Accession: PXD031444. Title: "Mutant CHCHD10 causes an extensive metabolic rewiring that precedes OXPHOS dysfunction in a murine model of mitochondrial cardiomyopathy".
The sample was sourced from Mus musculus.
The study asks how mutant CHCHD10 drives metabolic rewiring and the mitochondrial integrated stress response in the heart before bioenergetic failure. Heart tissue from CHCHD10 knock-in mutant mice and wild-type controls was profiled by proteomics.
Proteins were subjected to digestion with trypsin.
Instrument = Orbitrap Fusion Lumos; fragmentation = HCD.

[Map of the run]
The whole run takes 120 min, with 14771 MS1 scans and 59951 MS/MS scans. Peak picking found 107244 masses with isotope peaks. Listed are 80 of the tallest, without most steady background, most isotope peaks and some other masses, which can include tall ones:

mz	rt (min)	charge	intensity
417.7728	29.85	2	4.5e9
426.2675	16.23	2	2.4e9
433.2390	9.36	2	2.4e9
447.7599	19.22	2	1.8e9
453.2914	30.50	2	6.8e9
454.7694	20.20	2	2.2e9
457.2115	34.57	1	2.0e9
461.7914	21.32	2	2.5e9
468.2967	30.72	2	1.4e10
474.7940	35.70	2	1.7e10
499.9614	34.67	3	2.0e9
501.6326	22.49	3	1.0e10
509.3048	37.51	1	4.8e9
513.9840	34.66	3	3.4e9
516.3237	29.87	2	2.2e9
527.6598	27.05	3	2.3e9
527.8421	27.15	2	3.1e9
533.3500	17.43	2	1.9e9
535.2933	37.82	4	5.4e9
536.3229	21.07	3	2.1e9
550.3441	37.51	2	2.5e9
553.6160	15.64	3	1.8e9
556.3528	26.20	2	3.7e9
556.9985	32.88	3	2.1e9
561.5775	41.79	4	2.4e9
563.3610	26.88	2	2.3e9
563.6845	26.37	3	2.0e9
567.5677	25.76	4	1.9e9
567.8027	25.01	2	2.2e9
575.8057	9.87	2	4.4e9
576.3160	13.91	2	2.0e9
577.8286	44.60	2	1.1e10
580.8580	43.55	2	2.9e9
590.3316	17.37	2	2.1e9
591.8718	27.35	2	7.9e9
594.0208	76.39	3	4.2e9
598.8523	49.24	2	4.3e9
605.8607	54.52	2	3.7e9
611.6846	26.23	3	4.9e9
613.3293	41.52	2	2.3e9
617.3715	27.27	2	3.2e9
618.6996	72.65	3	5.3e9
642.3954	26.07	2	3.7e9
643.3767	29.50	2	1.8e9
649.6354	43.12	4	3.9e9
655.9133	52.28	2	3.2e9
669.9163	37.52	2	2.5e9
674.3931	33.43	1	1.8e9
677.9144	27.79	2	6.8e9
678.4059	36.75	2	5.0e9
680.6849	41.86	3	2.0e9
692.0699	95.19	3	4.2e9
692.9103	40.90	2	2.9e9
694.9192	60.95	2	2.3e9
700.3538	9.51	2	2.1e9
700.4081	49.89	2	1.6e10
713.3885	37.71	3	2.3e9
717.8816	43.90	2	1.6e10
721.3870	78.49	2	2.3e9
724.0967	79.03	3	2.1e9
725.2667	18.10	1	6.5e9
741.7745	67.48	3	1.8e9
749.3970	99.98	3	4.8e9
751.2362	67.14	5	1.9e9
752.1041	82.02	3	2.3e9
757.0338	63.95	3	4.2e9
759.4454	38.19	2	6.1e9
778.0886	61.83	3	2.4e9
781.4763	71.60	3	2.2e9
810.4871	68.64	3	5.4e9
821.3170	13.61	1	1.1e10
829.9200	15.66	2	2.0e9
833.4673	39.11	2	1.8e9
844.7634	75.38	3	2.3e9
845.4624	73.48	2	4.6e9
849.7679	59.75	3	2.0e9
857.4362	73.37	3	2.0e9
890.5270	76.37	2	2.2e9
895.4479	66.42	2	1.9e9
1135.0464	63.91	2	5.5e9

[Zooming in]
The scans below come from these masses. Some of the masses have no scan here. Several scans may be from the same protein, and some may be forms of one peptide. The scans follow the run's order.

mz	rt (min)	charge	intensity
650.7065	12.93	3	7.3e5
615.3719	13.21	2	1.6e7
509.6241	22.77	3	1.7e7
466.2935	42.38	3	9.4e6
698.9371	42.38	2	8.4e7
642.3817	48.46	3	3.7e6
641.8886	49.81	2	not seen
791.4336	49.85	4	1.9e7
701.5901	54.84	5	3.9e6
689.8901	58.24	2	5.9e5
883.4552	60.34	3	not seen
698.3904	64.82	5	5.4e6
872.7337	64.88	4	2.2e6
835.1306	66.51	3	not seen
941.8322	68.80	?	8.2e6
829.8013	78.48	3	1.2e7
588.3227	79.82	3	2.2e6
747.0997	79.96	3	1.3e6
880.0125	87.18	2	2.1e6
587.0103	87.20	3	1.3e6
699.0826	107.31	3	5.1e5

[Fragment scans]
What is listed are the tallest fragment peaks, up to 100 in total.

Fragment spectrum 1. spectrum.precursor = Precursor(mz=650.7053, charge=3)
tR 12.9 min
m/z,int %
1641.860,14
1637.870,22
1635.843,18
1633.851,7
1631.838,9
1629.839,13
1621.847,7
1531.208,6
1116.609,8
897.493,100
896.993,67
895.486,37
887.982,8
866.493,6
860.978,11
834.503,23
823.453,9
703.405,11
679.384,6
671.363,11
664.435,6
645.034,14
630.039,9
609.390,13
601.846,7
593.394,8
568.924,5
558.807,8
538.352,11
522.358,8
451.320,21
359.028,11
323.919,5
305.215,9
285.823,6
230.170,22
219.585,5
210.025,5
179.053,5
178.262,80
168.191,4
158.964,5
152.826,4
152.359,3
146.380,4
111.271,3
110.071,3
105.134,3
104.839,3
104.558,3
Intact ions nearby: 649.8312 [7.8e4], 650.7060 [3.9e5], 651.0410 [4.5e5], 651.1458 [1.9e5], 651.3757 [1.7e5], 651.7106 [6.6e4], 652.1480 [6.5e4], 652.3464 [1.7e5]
Leading candidate: [TMTpro]-STARPNGQPQASK[TMTpro] (prob. 0.70); anything else (prob. 0.30)
Source protein: Ras-related protein Rab-5B (Rab5b, P61021), if the peptide is right
Fragment assignments: 451.320 = y1; 538.352 = y2; 609.390 = y3; 834.503 = y5; 1116.609 = b8; 558.807 = b8++; 671.363 = b10++; 703.405 = b4-NH3; 645.034 = precursor-NH3+++; 305.215 = whole tag

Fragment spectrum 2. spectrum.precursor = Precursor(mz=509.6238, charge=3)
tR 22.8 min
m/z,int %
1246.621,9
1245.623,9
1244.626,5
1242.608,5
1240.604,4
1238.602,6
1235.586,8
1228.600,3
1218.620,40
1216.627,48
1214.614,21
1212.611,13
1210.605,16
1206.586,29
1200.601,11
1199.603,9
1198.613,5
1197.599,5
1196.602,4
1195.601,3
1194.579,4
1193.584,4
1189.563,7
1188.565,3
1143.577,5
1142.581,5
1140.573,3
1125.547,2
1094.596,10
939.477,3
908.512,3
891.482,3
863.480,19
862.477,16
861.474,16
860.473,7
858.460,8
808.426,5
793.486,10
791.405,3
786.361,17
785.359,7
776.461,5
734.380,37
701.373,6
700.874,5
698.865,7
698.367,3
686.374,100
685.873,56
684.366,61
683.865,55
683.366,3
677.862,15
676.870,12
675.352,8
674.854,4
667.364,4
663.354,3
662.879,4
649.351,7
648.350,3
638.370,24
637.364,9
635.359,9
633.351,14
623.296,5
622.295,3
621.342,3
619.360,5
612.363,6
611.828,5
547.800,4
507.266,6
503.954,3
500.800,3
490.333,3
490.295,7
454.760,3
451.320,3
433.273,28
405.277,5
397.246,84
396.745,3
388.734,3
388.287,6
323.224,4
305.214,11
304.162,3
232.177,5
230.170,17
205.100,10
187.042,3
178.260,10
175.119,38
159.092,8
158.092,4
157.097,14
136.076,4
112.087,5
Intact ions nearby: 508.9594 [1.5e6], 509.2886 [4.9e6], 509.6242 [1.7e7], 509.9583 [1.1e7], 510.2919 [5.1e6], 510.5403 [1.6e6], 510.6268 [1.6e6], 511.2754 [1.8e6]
Leading candidate: [TMTpro]-QWN[Deamidated]GK[TMTpro]ER (prob. 0.99)
Source protein: Apoptosis-inducing factor 1, mitochondrial (Aifm1, Q9Z0X1)
Fragment assignments: 175.119 = y1; 304.162 = y2; 793.486 = y4; 397.246 = y4++; 908.512 = y5; 454.760 = y5++; 1094.596 = y6; 547.800 = y6++; 433.273 = b1; 734.380 = b3; 791.405 = b4; 158.092 = y1-NH3; 776.461 = y4-NH3; 388.734 = y4-NH3++; 891.482 = y5-NH3; 405.277 = a1; 503.954 = precursor-NH3+++; 112.087 = R-NH3 immonium; 159.092 = W immonium; 305.214 = whole tag

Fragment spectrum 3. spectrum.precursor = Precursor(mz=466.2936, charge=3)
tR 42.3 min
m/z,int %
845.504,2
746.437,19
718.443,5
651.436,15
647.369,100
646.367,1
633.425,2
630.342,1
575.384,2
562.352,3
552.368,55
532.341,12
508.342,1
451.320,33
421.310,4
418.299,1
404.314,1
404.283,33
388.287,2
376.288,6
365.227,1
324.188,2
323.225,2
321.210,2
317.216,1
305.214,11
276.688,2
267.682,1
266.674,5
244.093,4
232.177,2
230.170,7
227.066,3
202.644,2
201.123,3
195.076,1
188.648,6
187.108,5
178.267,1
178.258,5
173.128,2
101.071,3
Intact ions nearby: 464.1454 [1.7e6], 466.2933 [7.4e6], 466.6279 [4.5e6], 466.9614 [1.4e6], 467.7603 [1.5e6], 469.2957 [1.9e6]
Leading candidate: [TMTpro]-VQDVVTK[TMTpro] (prob. 0.99)
Source protein: Heat shock protein 75 kDa, mitochondrial (Trap1, Q9CQN1)
Fragment assignments: 451.320 = y1; 552.368 = y2; 276.688 = y2++; 651.436 = y3; 404.283 = b1; 532.341 = b2; 647.369 = b3; 746.437 = b4; 845.504 = b5; 267.682 = y2-H2O++; 633.425 = y3-H2O; 317.216 = y3-H2O++; 630.342 = b3-NH3; 376.288 = a1; 718.443 = a4; 173.128 = int. VT-CO; 201.123 = int. VT; 244.093 = int. QD; 101.071 = Q immonium; 305.214 = whole tag

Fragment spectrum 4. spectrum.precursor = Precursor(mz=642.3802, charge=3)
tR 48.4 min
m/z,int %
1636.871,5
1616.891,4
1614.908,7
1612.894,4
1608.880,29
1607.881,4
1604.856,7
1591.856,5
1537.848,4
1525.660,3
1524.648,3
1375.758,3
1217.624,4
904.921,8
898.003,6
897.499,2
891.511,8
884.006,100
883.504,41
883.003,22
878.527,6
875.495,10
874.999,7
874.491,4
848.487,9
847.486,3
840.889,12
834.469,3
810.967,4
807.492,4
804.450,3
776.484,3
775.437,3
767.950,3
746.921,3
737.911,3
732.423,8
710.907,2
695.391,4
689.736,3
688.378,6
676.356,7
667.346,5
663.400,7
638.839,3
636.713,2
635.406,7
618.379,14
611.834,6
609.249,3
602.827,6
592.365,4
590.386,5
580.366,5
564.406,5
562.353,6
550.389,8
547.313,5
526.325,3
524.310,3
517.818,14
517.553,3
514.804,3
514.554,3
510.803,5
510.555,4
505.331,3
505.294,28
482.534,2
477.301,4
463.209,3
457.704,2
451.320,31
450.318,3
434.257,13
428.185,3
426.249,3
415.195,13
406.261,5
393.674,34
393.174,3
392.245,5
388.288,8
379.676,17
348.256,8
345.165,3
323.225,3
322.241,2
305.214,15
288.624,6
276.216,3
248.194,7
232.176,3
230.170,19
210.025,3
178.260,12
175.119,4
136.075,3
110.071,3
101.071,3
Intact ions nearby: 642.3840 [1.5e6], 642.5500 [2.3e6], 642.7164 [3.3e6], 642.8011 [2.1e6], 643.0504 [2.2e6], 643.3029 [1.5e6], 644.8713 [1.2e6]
Leading candidate: [TMTpro]-SLSAIDRAGAEVK[TMTpro] (prob. 0.90)
Source protein: Apoptosis-inducing factor 1, mitochondrial (Aifm1, Q9Z0X1)
Fragment assignments: 451.320 = y1; 550.389 = y2; 807.492 = y5; 878.527 = y6; 517.818 = y7++; 710.907 = y11++; 392.245 = b1; 505.331 = b2; 592.365 = b3; 663.400 = b4; 776.484 = b5; 891.511 = b6; 524.310 = b7++; 1375.758 = b11; 688.378 = b11++; 737.911 = b12++; 635.406 = a4; 305.214 = whole tag

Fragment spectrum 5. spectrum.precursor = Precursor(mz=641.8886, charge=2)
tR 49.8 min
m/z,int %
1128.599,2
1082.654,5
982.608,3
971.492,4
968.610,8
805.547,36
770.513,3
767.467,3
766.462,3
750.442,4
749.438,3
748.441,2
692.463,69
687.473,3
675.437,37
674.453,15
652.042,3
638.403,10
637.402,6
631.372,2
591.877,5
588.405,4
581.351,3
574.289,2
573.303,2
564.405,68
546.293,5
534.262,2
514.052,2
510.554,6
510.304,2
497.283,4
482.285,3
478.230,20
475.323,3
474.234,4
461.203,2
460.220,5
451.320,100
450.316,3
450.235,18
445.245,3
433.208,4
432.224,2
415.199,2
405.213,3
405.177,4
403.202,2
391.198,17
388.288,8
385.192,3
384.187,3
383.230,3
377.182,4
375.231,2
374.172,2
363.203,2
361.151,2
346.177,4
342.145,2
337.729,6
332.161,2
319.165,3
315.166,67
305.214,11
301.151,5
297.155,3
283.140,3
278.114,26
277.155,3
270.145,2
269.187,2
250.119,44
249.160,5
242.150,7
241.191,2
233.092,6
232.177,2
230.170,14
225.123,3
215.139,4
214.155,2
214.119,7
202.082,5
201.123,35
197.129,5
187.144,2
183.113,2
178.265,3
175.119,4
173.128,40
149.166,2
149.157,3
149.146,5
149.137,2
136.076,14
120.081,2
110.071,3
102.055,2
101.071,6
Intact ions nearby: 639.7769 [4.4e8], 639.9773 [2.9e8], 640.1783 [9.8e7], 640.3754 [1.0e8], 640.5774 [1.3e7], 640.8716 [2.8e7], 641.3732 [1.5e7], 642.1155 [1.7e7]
Leading candidate: TVNYIQLK[TMTpro] (prob. 0.99)
Source protein: Twinfilin-2 (Twf2, Q9Z0P5)
Fragment assignments: 451.320 = y1; 564.405 = y2; 692.463 = y3; 805.547 = y4; 968.610 = y5; 1082.654 = y6; 201.123 = b2; 315.166 = b3; 478.230 = b4; 674.453 = y3-H2O; 675.437 = y3-NH3; 183.113 = b2-H2O; 297.155 = b3-H2O; 460.220 = b4-H2O; 461.203 = b4-NH3; 573.303 = b5-H2O; 574.289 = b5-NH3; 173.128 = a2; 450.235 = a4; 214.119 = int. VN; 214.155 = int. IQ-CO; 242.150 = int. IQ; 249.160 = int. YI-CO; 250.119 = int. NY-CO; 277.155 = int. YI; 278.114 = int. NY; 377.182 = int. VNY; 391.198 = int. NYI; 405.213 = int. YIQ; 101.071 = Q immonium; 136.076 = Y immonium; 305.214 = whole tag

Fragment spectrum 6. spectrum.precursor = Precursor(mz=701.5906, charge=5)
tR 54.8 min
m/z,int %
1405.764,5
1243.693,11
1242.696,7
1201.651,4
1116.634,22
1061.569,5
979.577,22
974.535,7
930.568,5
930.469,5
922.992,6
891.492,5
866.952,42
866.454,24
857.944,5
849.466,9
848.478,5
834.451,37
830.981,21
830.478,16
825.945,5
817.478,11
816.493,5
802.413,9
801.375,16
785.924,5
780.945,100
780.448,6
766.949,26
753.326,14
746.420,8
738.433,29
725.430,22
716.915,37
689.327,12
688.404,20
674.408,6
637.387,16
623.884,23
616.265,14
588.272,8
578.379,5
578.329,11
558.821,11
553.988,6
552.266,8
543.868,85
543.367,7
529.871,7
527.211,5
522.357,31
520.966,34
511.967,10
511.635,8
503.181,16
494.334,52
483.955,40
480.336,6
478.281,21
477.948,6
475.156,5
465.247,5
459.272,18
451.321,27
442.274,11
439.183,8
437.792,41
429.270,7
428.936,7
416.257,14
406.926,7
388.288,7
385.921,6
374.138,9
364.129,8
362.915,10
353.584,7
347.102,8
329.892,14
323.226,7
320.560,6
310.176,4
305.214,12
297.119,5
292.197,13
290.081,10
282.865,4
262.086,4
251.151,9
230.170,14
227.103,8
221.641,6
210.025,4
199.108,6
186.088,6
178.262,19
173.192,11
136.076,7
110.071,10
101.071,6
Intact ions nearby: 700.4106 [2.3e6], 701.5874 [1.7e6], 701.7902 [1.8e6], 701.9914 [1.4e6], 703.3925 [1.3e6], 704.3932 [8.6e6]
Leading candidate: [TMTpro]-HK[TMTpro]LVC[Carbamidomethyl]EGQVLPEM[Oxidation]EIHLQTDAK[TMTpro] (prob. 0.99)
Source protein: Heat shock protein 75 kDa, mitochondrial (Trap1, Q9CQN1)
Fragment assignments: 451.321 = y1; 522.357 = y2; 637.387 = y3; 738.433 = y4; 979.577 = y6; 1116.634 = y7; 558.821 = y7++; 866.454 = y12++; 922.992 = y13++; 442.274 = b1; 221.641 = b1++; 437.792 = b2++; 292.197 = b2+++; 494.334 = b3++; 329.892 = b3+++; 543.868 = b4++; 362.915 = b4+++; 623.884 = b5++; 416.257 = b5+++; 688.404 = b6++; 459.272 = b6+++; 716.915 = b7++; 478.281 = b7+++; 780.945 = b8++; 520.966 = b8+++; 830.478 = b9++; 553.988 = b9+++; 848.478 = y5-H2O; 849.466 = y5-NH3; 834.451 = y12-CH4SO++; 857.944 = y12-NH3++; 186.088 = int. GQ; 199.108 = int. PE-CO; 227.103 = int. PE; 251.151 = int. IH; 262.086 = int. C[Carbamidomethyl]E-CO; 290.081 = int. C[Carbamidomethyl]E; 347.102 = int. C[Carbamidomethyl]EG; 374.138 = int. PEM[Oxidation]; 503.181 = int. PEM[Oxidation]E; 616.265 = int. PEM[Oxidation]EI; 753.326 = int. PEM[Oxidation]EIH; 101.071 = Q immonium; 110.071 = H immonium; 305.214 = whole tag; 830.981 = b9++ isotope; 866.952 = y12++ isotope

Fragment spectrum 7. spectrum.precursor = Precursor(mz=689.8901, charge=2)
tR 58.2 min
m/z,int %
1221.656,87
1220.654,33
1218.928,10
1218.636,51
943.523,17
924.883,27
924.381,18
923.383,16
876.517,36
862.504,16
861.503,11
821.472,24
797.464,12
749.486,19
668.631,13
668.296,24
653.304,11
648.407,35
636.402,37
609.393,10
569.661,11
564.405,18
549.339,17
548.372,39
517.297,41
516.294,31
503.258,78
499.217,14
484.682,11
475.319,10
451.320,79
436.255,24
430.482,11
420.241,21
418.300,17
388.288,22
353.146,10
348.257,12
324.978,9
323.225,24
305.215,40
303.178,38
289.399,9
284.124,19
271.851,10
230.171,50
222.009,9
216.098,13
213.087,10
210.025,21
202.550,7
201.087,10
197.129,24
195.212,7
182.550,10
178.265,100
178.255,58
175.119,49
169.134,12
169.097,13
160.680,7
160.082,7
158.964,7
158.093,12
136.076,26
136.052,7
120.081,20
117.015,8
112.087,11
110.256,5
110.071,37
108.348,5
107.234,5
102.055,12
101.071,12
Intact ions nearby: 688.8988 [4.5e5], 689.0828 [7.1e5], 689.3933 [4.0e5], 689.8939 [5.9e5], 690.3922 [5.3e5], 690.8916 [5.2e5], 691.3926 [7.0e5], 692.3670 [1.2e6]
Leading candidate: [TMTpro]-MLVLDAEQR (prob. 0.80); anything else (prob. 0.20)
Source protein: Mitogen-activated protein kinase 12 (Mapk12, O08911), if the peptide is right
Fragment assignments: 175.119 = y1; 303.178 = y2; 503.258 = y4; 943.523 = y8; 436.255 = b1; 549.339 = b2; 648.407 = b3; 876.517 = b5; 158.093 = y1-NH3; 101.071 = Q immonium; 102.055 = E immonium; 112.087 = R-NH3 immonium; 305.215 = whole tag

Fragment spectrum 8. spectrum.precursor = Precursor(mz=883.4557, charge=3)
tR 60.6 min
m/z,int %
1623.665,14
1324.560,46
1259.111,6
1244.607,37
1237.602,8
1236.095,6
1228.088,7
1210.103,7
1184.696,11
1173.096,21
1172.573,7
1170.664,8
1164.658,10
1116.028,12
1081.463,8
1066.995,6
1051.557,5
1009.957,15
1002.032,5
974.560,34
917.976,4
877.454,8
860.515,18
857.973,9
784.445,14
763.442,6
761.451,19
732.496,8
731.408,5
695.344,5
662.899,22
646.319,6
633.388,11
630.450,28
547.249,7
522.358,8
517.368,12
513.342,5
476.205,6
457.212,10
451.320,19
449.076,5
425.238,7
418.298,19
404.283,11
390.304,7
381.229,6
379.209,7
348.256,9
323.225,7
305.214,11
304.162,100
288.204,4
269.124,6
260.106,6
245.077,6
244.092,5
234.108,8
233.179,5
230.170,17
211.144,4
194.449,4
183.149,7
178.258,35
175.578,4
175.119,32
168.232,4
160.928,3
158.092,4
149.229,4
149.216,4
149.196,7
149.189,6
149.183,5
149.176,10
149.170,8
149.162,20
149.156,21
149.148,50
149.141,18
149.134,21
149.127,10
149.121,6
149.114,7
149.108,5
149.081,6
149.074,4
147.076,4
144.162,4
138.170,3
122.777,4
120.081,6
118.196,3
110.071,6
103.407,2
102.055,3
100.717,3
Leading candidate: [TMTpro]-LVLPAARPSDGGEFQC[Carbamidomethyl]VAGDER (prob. 0.99)
Source protein: Obscurin-like protein 1 (Obsl1, D3YYU8)
Fragment assignments: 175.119 = y1; 304.162 = y2; 476.205 = y4; 547.249 = y5; 646.319 = y6; 1081.463 = y9; 1324.560 = y12; 1623.665 = y15; 1009.957 = y19++; 1116.028 = y21++; 418.298 = b1; 517.368 = b2; 630.450 = b3; 513.342 = b7++; 662.899 = b10++; 784.445 = b13++; 857.973 = b14++; 1002.032 = b16++; 1051.557 = b17++; 1173.096 = b20++; 1237.602 = b21++; 158.092 = y1-NH3; 390.304 = a1; 877.454 = precursor-H2O+++; 244.092 = int. GGE; 102.055 = E immonium; 120.081 = F immonium; 305.214 = whole tag
Probably mixed in: [TMTpro]-VTQQVNPIFSNSQ [z=2] - 147.076 = y1; 234.108 = y2; 633.388 = b3; 761.451 = b4; 860.515 = b5; 974.560 = b6; 1184.696 = b8

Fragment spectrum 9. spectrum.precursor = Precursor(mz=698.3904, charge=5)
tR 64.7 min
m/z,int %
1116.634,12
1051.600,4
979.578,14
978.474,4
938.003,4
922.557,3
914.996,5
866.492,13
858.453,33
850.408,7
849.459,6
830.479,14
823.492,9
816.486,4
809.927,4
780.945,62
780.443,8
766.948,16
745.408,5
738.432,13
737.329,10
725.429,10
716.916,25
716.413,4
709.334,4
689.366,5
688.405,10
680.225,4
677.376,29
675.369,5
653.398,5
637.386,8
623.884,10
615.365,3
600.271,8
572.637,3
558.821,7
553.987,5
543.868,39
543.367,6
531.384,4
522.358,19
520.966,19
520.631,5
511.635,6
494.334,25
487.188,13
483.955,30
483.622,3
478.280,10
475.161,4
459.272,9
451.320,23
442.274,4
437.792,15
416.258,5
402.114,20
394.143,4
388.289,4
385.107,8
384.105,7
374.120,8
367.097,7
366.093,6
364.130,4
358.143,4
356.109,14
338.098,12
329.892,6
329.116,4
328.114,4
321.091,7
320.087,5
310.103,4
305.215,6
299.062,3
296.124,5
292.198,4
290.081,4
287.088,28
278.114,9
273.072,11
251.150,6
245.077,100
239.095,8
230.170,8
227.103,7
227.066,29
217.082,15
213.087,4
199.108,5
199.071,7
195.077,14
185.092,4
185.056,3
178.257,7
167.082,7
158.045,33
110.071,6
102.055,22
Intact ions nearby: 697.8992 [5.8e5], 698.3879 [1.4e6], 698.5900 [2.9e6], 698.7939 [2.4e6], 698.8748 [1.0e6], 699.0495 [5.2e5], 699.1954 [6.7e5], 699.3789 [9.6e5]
Compared with scan 6, the neutral mass is about 16.00 Da lighter. The peaks in common include scan 6's b9+++, y1, y2, y3, y4, y6, y7 and y7++. Shifted by that mass, divided by the ion's charge: scan 6's y12++ to 858.453, y13++ to 914.996.
Leading candidate: [TMTpro]-HK[TMTpro]LVC[Carbamidomethyl]EGQVLPEMEIHLQTDAK[TMTpro] (prob. 0.99)
Source protein: Heat shock protein 75 kDa, mitochondrial (Trap1, Q9CQN1)
Fragment assignments: 451.320 = y1; 522.358 = y2; 637.386 = y3; 738.432 = y4; 866.492 = y5; 979.578 = y6; 1116.634 = y7; 558.821 = y7++; 615.365 = y8++; 745.408 = y10++; 809.927 = y11++; 858.453 = y12++; 572.637 = y12+++; 914.996 = y13++; 442.274 = b1; 437.792 = b2++; 292.198 = b2+++; 494.334 = b3++; 329.892 = b3+++; 543.868 = b4++; 623.884 = b5++; 416.258 = b5+++; 688.405 = b6++; 459.272 = b6+++; 716.916 = b7++; 478.280 = b7+++; 780.945 = b8++; 520.966 = b8+++; 830.479 = b9++; 553.987 = b9+++; 849.459 = y5-NH3; 358.143 = int. PEM; 475.161 = int. C[Carbamidomethyl]EGQ; 487.188 = int. PEME; 600.271 = int. PEMEI; 737.329 = int. PEMEIH; 102.055 = E immonium; 110.071 = H immonium; 305.215 = whole tag

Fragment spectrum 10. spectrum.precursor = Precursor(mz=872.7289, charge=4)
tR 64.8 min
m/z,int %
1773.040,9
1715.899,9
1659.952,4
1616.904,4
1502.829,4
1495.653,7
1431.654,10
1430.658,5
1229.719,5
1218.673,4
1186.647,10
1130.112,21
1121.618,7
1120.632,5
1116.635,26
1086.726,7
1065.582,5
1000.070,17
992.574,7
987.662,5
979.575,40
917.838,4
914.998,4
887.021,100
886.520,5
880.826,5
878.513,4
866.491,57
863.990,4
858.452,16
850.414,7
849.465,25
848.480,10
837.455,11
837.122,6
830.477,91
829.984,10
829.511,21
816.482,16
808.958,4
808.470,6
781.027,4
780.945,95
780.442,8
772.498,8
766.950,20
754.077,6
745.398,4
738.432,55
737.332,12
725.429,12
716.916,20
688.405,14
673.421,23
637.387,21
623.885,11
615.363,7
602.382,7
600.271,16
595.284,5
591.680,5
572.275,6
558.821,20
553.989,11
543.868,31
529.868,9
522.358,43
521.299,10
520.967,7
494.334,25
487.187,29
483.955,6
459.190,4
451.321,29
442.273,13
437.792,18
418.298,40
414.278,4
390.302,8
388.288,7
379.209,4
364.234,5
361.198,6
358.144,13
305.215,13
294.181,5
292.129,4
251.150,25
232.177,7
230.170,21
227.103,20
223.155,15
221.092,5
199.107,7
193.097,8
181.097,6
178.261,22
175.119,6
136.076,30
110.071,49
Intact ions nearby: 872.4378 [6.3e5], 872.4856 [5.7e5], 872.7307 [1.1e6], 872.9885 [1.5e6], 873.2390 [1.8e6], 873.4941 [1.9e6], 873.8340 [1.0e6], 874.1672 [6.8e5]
The same neutral mass as scan 9, at another charge and at about the same time. The peaks in common include scan 9's y5, y6, y7, y7++, y8++, y10++, y12++ and y13++.
Leading candidate: [TMTpro]-HK[TMTpro]LVC[Carbamidomethyl]EGQVLPEMEIHLQTDAK[TMTpro] (prob. 0.90)
Source protein: Heat shock protein 75 kDa, mitochondrial (Trap1, Q9CQN1)
Fragment assignments: 451.321 = y1; 522.358 = y2; 637.387 = y3; 738.432 = y4; 866.491 = y5; 979.575 = y6; 1116.635 = y7; 558.821 = y7++; 1229.719 = y8; 615.363 = y8++; 745.398 = y10++; 1715.899 = y12; 858.452 = y12++; 914.998 = y13++; 442.273 = b1; 437.792 = b2++; 987.662 = b3; 494.334 = b3++; 1086.726 = b4; 543.868 = b4++; 623.885 = b5++; 688.405 = b6++; 716.916 = b7++; 780.945 = b8++; 520.967 = b8+++; 1659.952 = b9; 830.477 = b9++; 553.989 = b9+++; 1773.040 = b10; 887.021 = b10++; 591.680 = b10+++; 1000.070 = b12++; 1065.582 = b13++; 1130.112 = b14++; 1186.647 = b15++; 837.122 = b16+++; 848.480 = y5-H2O; 849.465 = y5-NH3; 878.513 = b10-NH3++; 414.278 = a1; 199.107 = int. PE-CO; 223.155 = int. IH-CO; 227.103 = int. PE; 251.150 = int. IH; 358.144 = int. PEM; 364.234 = int. IHL; 379.209 = int. HLQ; 487.187 = int. PEME; 600.271 = int. PEMEI; 737.332 = int. PEMEIH; 110.071 = H immonium; 305.215 = whole tag; 521.299 = b8+++ isotope; 837.455 = b16+++ isotope

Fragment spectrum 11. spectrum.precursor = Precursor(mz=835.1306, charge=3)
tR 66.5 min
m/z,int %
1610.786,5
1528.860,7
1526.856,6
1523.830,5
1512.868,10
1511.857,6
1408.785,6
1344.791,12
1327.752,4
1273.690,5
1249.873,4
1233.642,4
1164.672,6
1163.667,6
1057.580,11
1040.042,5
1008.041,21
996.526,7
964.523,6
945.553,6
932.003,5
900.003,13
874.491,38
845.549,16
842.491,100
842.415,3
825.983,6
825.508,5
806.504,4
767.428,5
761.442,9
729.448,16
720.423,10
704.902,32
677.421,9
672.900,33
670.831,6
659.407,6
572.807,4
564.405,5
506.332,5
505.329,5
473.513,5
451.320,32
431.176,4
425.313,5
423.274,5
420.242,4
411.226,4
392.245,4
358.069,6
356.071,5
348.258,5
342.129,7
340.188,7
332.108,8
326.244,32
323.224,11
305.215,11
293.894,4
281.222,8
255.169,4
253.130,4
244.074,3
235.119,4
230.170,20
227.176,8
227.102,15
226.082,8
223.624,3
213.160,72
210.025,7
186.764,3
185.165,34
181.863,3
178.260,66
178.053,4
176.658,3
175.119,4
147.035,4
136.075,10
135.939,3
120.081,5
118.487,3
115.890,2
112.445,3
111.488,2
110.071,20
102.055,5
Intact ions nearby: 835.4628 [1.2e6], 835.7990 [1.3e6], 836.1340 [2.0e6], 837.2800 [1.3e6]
Leading candidate: VLIVSEDPELPYM[Oxidation]RPPLSK[TMTpro] (prob. 0.90); VLIVSEDPELP[Oxidation]YMRPPLSK[TMTpro] (prob. 0.10)
Source protein: Apoptosis-inducing factor 1, mitochondrial (Aifm1, Q9Z0X1)
Fragment assignments (top candidate): 451.320 = y1; 845.549 = y5; 423.274 = y5++; 1408.785 = y9; 704.902 = y9++; 761.442 = y10++; 874.491 = y12++; 932.003 = y13++; 996.526 = y14++; 1040.042 = y15++; 213.160 = b2; 326.244 = b3; 425.313 = b4; 1344.791 = y9-CH4SO; 672.900 = y9-CH4SO++; 729.448 = y10-CH4SO++; 842.491 = y12-CH4SO++; 900.003 = y13-CH4SO++; 964.523 = y14-CH4SO++; 1008.041 = y15-CH4SO++; 185.165 = a2; 332.108 = int. SED; 340.188 = int. PEL; 342.129 = int. EDP; 431.176 = int. VSED; 102.055 = E immonium; 136.075 = Y immonium; 305.215 = whole tag

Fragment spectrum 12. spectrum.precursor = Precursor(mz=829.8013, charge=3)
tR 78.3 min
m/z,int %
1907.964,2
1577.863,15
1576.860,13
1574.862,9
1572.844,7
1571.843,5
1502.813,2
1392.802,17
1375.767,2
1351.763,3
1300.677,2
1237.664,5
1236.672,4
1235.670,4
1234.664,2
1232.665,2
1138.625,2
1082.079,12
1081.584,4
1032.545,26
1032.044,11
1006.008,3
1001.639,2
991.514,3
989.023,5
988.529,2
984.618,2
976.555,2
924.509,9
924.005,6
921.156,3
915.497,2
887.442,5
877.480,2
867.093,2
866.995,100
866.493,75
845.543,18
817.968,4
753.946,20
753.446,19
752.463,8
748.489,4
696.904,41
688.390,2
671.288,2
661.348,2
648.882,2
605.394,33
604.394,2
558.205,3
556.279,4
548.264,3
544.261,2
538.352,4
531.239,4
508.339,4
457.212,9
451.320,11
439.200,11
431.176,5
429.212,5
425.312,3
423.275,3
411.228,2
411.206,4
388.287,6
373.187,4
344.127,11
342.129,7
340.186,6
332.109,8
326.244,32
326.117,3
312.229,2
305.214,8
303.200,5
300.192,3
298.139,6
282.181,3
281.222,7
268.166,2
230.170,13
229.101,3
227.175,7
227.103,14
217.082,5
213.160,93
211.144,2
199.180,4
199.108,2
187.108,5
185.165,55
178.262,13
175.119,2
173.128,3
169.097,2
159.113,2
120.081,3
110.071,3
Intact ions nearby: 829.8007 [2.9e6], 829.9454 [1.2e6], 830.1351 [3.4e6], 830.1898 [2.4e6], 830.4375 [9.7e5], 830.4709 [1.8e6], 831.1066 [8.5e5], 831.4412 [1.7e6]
Compared with scan 11, this peptide measures about 15.99 Da lighter. Recurring here: scan 11's b2, b3, b4, y1, y5 and y5++. Moved by the same mass, divided by the ion's charge: scan 11's y9 to 1392.802, y9++ to 696.904, y10++ to 753.446, y12++ to 866.493, y13++ to 924.005.
Leading candidate: VLIVSEDPELPYMRPPLSK[TMTpro] (prob. 0.99)
Source protein: Apoptosis-inducing factor 1, mitochondrial (Aifm1, Q9Z0X1)
Fragment assignments: 451.320 = y1; 538.352 = y2; 748.489 = y4; 845.543 = y5; 423.275 = y5++; 1001.639 = y6; 1392.802 = y9; 696.904 = y9++; 753.446 = y10++; 817.968 = y11++; 866.493 = y12++; 924.005 = y13++; 988.529 = y14++; 1032.044 = y15++; 1081.584 = y16++; 213.160 = b2; 326.244 = b3; 425.312 = b4; 984.618 = y6-NH3; 1375.767 = y9-NH3; 688.390 = y9-NH3++; 915.497 = y13-NH3++; 185.165 = a2; 159.113 = int. VS-CO; 169.097 = int. VS-H2O; 187.108 = int. VS; 199.108 = int. PE-CO; 199.180 = int. LI-CO; 211.144 = int. LP; 217.082 = int. SE; 227.103 = int. PE; 227.175 = int. LI; 282.181 = int. IVS-H2O; 300.192 = int. IVS; 332.109 = int. SED; 340.186 = int. PEL; 342.129 = int. EDP; 431.176 = int. VSED; 548.264 = int. PYMR; 305.214 = whole tag; 753.946 = y10++ isotope; 866.995 = y12++ isotope; 924.509 = y13++ isotope; 989.023 = y14++ isotope; 1032.545 = y15++ isotope

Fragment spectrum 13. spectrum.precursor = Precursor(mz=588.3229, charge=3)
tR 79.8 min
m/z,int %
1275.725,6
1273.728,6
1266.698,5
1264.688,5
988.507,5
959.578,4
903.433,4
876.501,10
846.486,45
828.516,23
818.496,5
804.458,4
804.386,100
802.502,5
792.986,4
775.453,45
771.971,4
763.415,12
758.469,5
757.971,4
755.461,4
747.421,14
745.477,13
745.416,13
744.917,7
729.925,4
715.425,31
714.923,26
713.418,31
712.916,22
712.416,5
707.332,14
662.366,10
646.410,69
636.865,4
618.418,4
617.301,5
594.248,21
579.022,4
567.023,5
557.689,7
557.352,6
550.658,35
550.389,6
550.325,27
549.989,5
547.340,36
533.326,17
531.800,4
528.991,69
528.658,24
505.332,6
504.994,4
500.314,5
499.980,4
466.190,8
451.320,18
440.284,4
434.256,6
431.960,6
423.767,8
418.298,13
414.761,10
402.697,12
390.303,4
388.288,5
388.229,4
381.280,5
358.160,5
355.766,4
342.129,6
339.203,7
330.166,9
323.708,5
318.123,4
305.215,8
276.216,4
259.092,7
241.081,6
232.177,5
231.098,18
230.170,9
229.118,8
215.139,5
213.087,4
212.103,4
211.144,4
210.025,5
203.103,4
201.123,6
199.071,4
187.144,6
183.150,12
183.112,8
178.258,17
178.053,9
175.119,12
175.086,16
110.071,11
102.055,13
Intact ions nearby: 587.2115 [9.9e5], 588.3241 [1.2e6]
Leading candidate: [TMTpro]-LEVEALPLQMC[Carbamidomethyl]R (prob. 0.99)
Source protein: Obscurin-like protein 1 (Obsl1, D3YYU8)
Fragment assignments: 175.119 = y1; 466.190 = y3; 594.248 = y4; 707.332 = y5; 804.386 = y6; 402.697 = y6++; 988.507 = y8; 418.298 = b1; 547.340 = b2; 646.410 = b3; 775.453 = b4; 846.486 = b5; 959.578 = b6; 318.123 = y2-NH3; 390.303 = a1; 618.418 = a3; 818.496 = a5; 339.203 = int. PLQ; 358.160 = int. EVE; 102.055 = E immonium; 305.215 = whole tag

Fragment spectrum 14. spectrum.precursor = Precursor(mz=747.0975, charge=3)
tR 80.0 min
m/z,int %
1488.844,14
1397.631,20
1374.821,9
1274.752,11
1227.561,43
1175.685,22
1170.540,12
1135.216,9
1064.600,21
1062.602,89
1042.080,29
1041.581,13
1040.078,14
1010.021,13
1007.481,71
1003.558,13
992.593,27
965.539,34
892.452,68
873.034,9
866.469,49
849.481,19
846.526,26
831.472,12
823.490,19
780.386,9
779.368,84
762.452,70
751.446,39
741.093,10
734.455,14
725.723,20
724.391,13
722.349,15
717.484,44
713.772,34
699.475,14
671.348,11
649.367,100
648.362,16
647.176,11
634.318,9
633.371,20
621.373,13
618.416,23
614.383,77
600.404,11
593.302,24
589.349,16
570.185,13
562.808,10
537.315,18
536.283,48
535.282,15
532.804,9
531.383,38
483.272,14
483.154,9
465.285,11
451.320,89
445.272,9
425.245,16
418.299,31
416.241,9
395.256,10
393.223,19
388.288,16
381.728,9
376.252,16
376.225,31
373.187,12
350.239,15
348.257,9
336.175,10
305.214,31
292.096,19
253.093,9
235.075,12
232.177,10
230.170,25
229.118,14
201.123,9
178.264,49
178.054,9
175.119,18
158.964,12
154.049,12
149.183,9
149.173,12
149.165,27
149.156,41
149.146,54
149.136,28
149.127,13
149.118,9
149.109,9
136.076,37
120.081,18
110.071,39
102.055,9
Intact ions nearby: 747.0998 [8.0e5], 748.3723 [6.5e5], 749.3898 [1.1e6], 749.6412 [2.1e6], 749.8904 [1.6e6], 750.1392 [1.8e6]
Leading candidate: [TMTpro]-LISVETDIVVDHYK[TMTpro] (prob. 0.99)
Source protein: Heat shock protein 75 kDa, mitochondrial (Trap1, Q9CQN1)
Fragment assignments: 451.320 = y1; 614.383 = y2; 751.446 = y3; 376.225 = y3++; 866.469 = y4; 965.539 = y5; 483.272 = y5++; 1064.600 = y6; 532.804 = y6++; 589.349 = y7++; 418.299 = b1; 531.383 = b2; 618.416 = b3; 717.484 = b4; 846.526 = b5; 1062.602 = b7; 1175.685 = b8; 1274.752 = b9; 1488.844 = b11; 600.404 = b3-H2O; 699.475 = b4-H2O; 741.093 = precursor-H2O+++; 102.055 = E immonium; 110.071 = H immonium; 136.076 = Y immonium; 305.214 = whole tag

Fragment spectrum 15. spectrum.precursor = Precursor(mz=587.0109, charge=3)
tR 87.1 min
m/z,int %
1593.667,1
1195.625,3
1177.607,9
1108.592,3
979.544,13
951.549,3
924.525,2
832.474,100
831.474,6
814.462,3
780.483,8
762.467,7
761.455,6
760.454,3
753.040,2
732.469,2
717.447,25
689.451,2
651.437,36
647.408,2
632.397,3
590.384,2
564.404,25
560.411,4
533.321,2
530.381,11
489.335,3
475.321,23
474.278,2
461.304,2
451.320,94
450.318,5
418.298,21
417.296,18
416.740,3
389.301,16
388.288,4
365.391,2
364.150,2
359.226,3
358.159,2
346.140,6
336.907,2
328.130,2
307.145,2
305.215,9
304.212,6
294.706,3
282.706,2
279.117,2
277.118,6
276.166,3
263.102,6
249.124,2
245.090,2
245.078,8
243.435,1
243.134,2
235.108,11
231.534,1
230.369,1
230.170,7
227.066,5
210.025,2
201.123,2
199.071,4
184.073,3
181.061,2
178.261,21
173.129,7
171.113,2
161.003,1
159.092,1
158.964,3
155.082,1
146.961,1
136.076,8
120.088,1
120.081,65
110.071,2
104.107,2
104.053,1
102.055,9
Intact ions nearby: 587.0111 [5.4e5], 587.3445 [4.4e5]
Leading candidate: [TMTpro]-LGLEDFESLK[TMTpro] (prob. 0.99)
Source protein: Serine/threonine-protein kinase 38 (Stk38, Q91VJ4)
Fragment assignments: 451.320 = y1; 564.404 = y2; 282.706 = y2++; 651.437 = y3; 780.483 = y4; 418.298 = b1; 475.321 = b2; 717.447 = b4; 832.474 = b5; 979.544 = b6; 1108.592 = b7; 1195.625 = b8; 762.467 = y4-H2O; 814.462 = b5-H2O; 1177.607 = b8-H2O; 560.411 = a3; 689.451 = a4; 951.549 = a6; 171.113 = int. GL; 173.129 = int. SL-CO; 201.123 = int. SL; 227.066 = int. ED-H2O; 235.108 = int. DF-CO; 243.134 = int. LE; 245.078 = int. ED; 249.124 = int. FE-CO; 263.102 = int. DF; 277.118 = int. FE; 346.140 = int. FES-H2O; 358.159 = int. LED; 364.150 = int. FES; 102.055 = E immonium; 120.081 = F immonium; 305.215 = whole tag

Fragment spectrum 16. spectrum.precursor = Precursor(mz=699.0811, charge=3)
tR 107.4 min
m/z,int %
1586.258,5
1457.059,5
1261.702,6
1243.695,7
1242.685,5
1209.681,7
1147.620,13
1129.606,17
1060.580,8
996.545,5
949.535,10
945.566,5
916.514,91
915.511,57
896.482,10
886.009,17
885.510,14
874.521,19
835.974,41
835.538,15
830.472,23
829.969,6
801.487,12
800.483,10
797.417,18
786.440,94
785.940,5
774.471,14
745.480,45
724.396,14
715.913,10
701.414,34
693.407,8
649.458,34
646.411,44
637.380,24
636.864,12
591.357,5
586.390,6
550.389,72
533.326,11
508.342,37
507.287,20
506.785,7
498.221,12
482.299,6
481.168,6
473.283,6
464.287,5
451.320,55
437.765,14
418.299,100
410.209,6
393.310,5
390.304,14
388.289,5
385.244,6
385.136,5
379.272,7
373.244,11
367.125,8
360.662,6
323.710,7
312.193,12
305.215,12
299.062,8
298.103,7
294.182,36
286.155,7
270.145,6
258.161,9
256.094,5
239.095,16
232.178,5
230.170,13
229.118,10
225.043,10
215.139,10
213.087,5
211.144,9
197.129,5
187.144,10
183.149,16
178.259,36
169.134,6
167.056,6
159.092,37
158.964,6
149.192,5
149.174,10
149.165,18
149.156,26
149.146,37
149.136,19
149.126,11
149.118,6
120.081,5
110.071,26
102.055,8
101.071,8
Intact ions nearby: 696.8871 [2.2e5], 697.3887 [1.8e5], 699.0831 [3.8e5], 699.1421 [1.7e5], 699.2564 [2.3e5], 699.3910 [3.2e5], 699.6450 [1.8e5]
Leading candidate: [TMTpro]-DILVEADSLWVVK[TMTpro] (prob. 0.98)
Source protein: Serine/threonine-protein kinase 38 (Stk38, Q91VJ4)
Fragment assignments: 451.320 = y1; 550.389 = y2; 649.458 = y3; 835.538 = y4; 533.326 = b2; 646.411 = b3; 745.480 = b4; 874.521 = b5; 945.566 = b6; 1060.580 = b7; 1147.620 = b8; 1129.606 = b8-H2O; 1242.685 = b9-H2O; 693.407 = precursor-NH3+++; 102.055 = E immonium; 159.092 = W immonium; 305.215 = whole tag; 1243.695 = b9-H2O isotope

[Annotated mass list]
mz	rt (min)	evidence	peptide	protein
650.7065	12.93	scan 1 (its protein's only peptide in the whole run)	[TMTpro]-STARPNGQPQASK[TMTpro] (uncertain)	Rab5b, if the peptide is right (rests on one peptide)
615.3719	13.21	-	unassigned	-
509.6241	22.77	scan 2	[TMTpro]-QWN[Deamidated]GK[TMTpro]ER	Aifm1
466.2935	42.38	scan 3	[TMTpro]-VQDVVTK[TMTpro]	Trap1
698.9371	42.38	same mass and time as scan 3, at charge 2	[TMTpro]-VQDVVTK[TMTpro]	Trap1
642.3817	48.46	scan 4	[TMTpro]-SLSAIDRAGAEVK[TMTpro]	Aifm1
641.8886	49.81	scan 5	TVNYIQLK[TMTpro]	Twf2
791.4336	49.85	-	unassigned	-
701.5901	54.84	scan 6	[TMTpro]-HK[TMTpro]LVC[Carbamidomethyl]EGQVLPEM[Oxidation]EIHLQTDAK[TMTpro]	Trap1
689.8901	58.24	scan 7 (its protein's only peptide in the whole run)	[TMTpro]-MLVLDAEQR (uncertain)	Mapk12, if the peptide is right (rests on one peptide)
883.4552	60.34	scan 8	[TMTpro]-LVLPAARPSDGGEFQC[Carbamidomethyl]VAGDER	Obsl1
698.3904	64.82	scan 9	[TMTpro]-HK[TMTpro]LVC[Carbamidomethyl]EGQVLPEMEIHLQTDAK[TMTpro]	Trap1
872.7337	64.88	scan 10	[TMTpro]-HK[TMTpro]LVC[Carbamidomethyl]EGQVLPEMEIHLQTDAK[TMTpro]	Trap1
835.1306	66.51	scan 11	VLIVSEDPELPYM[Oxidation]RPPLSK[TMTpro] (site uncertain)	Aifm1
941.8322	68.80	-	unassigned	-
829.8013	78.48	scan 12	VLIVSEDPELPYMRPPLSK[TMTpro]	Aifm1
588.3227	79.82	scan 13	[TMTpro]-LEVEALPLQMC[Carbamidomethyl]R	Obsl1
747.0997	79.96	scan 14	[TMTpro]-LISVETDIVVDHYK[TMTpro]	Trap1
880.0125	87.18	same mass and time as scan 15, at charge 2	[TMTpro]-LGLEDFESLK[TMTpro]	Stk38
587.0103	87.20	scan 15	[TMTpro]-LGLEDFESLK[TMTpro]	Stk38
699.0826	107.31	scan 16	[TMTpro]-DILVEADSLWVVK[TMTpro]	Stk38

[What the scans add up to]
- Scans 2, 4, 11 and 12: 3 peptides of Apoptosis-inducing factor 1, mitochondrial (Aifm1, Q9Z0X1). These scans cover residues 158-176, 194-200 and 265-277 of its 612 residues.
- Scans 3, 6, 9, 10 and 14: 3 peptides of Heat shock protein 75 kDa, mitochondrial (Trap1, Q9CQN1). These scans cover residues 131-152, 272-278 and 549-562 of its 706 residues.
- Scans 8 and 13: 2 peptides of Obscurin-like protein 1 (Obsl1, D3YYU8). These scans cover residues 864-885 and 1709-1720 of its 1804 residues.
- Scans 15 and 16: 2 peptides of Serine/threonine-protein kinase 38 (Stk38, Q91VJ4). These scans cover residues 84-93 and 139-151 of its 465 residues.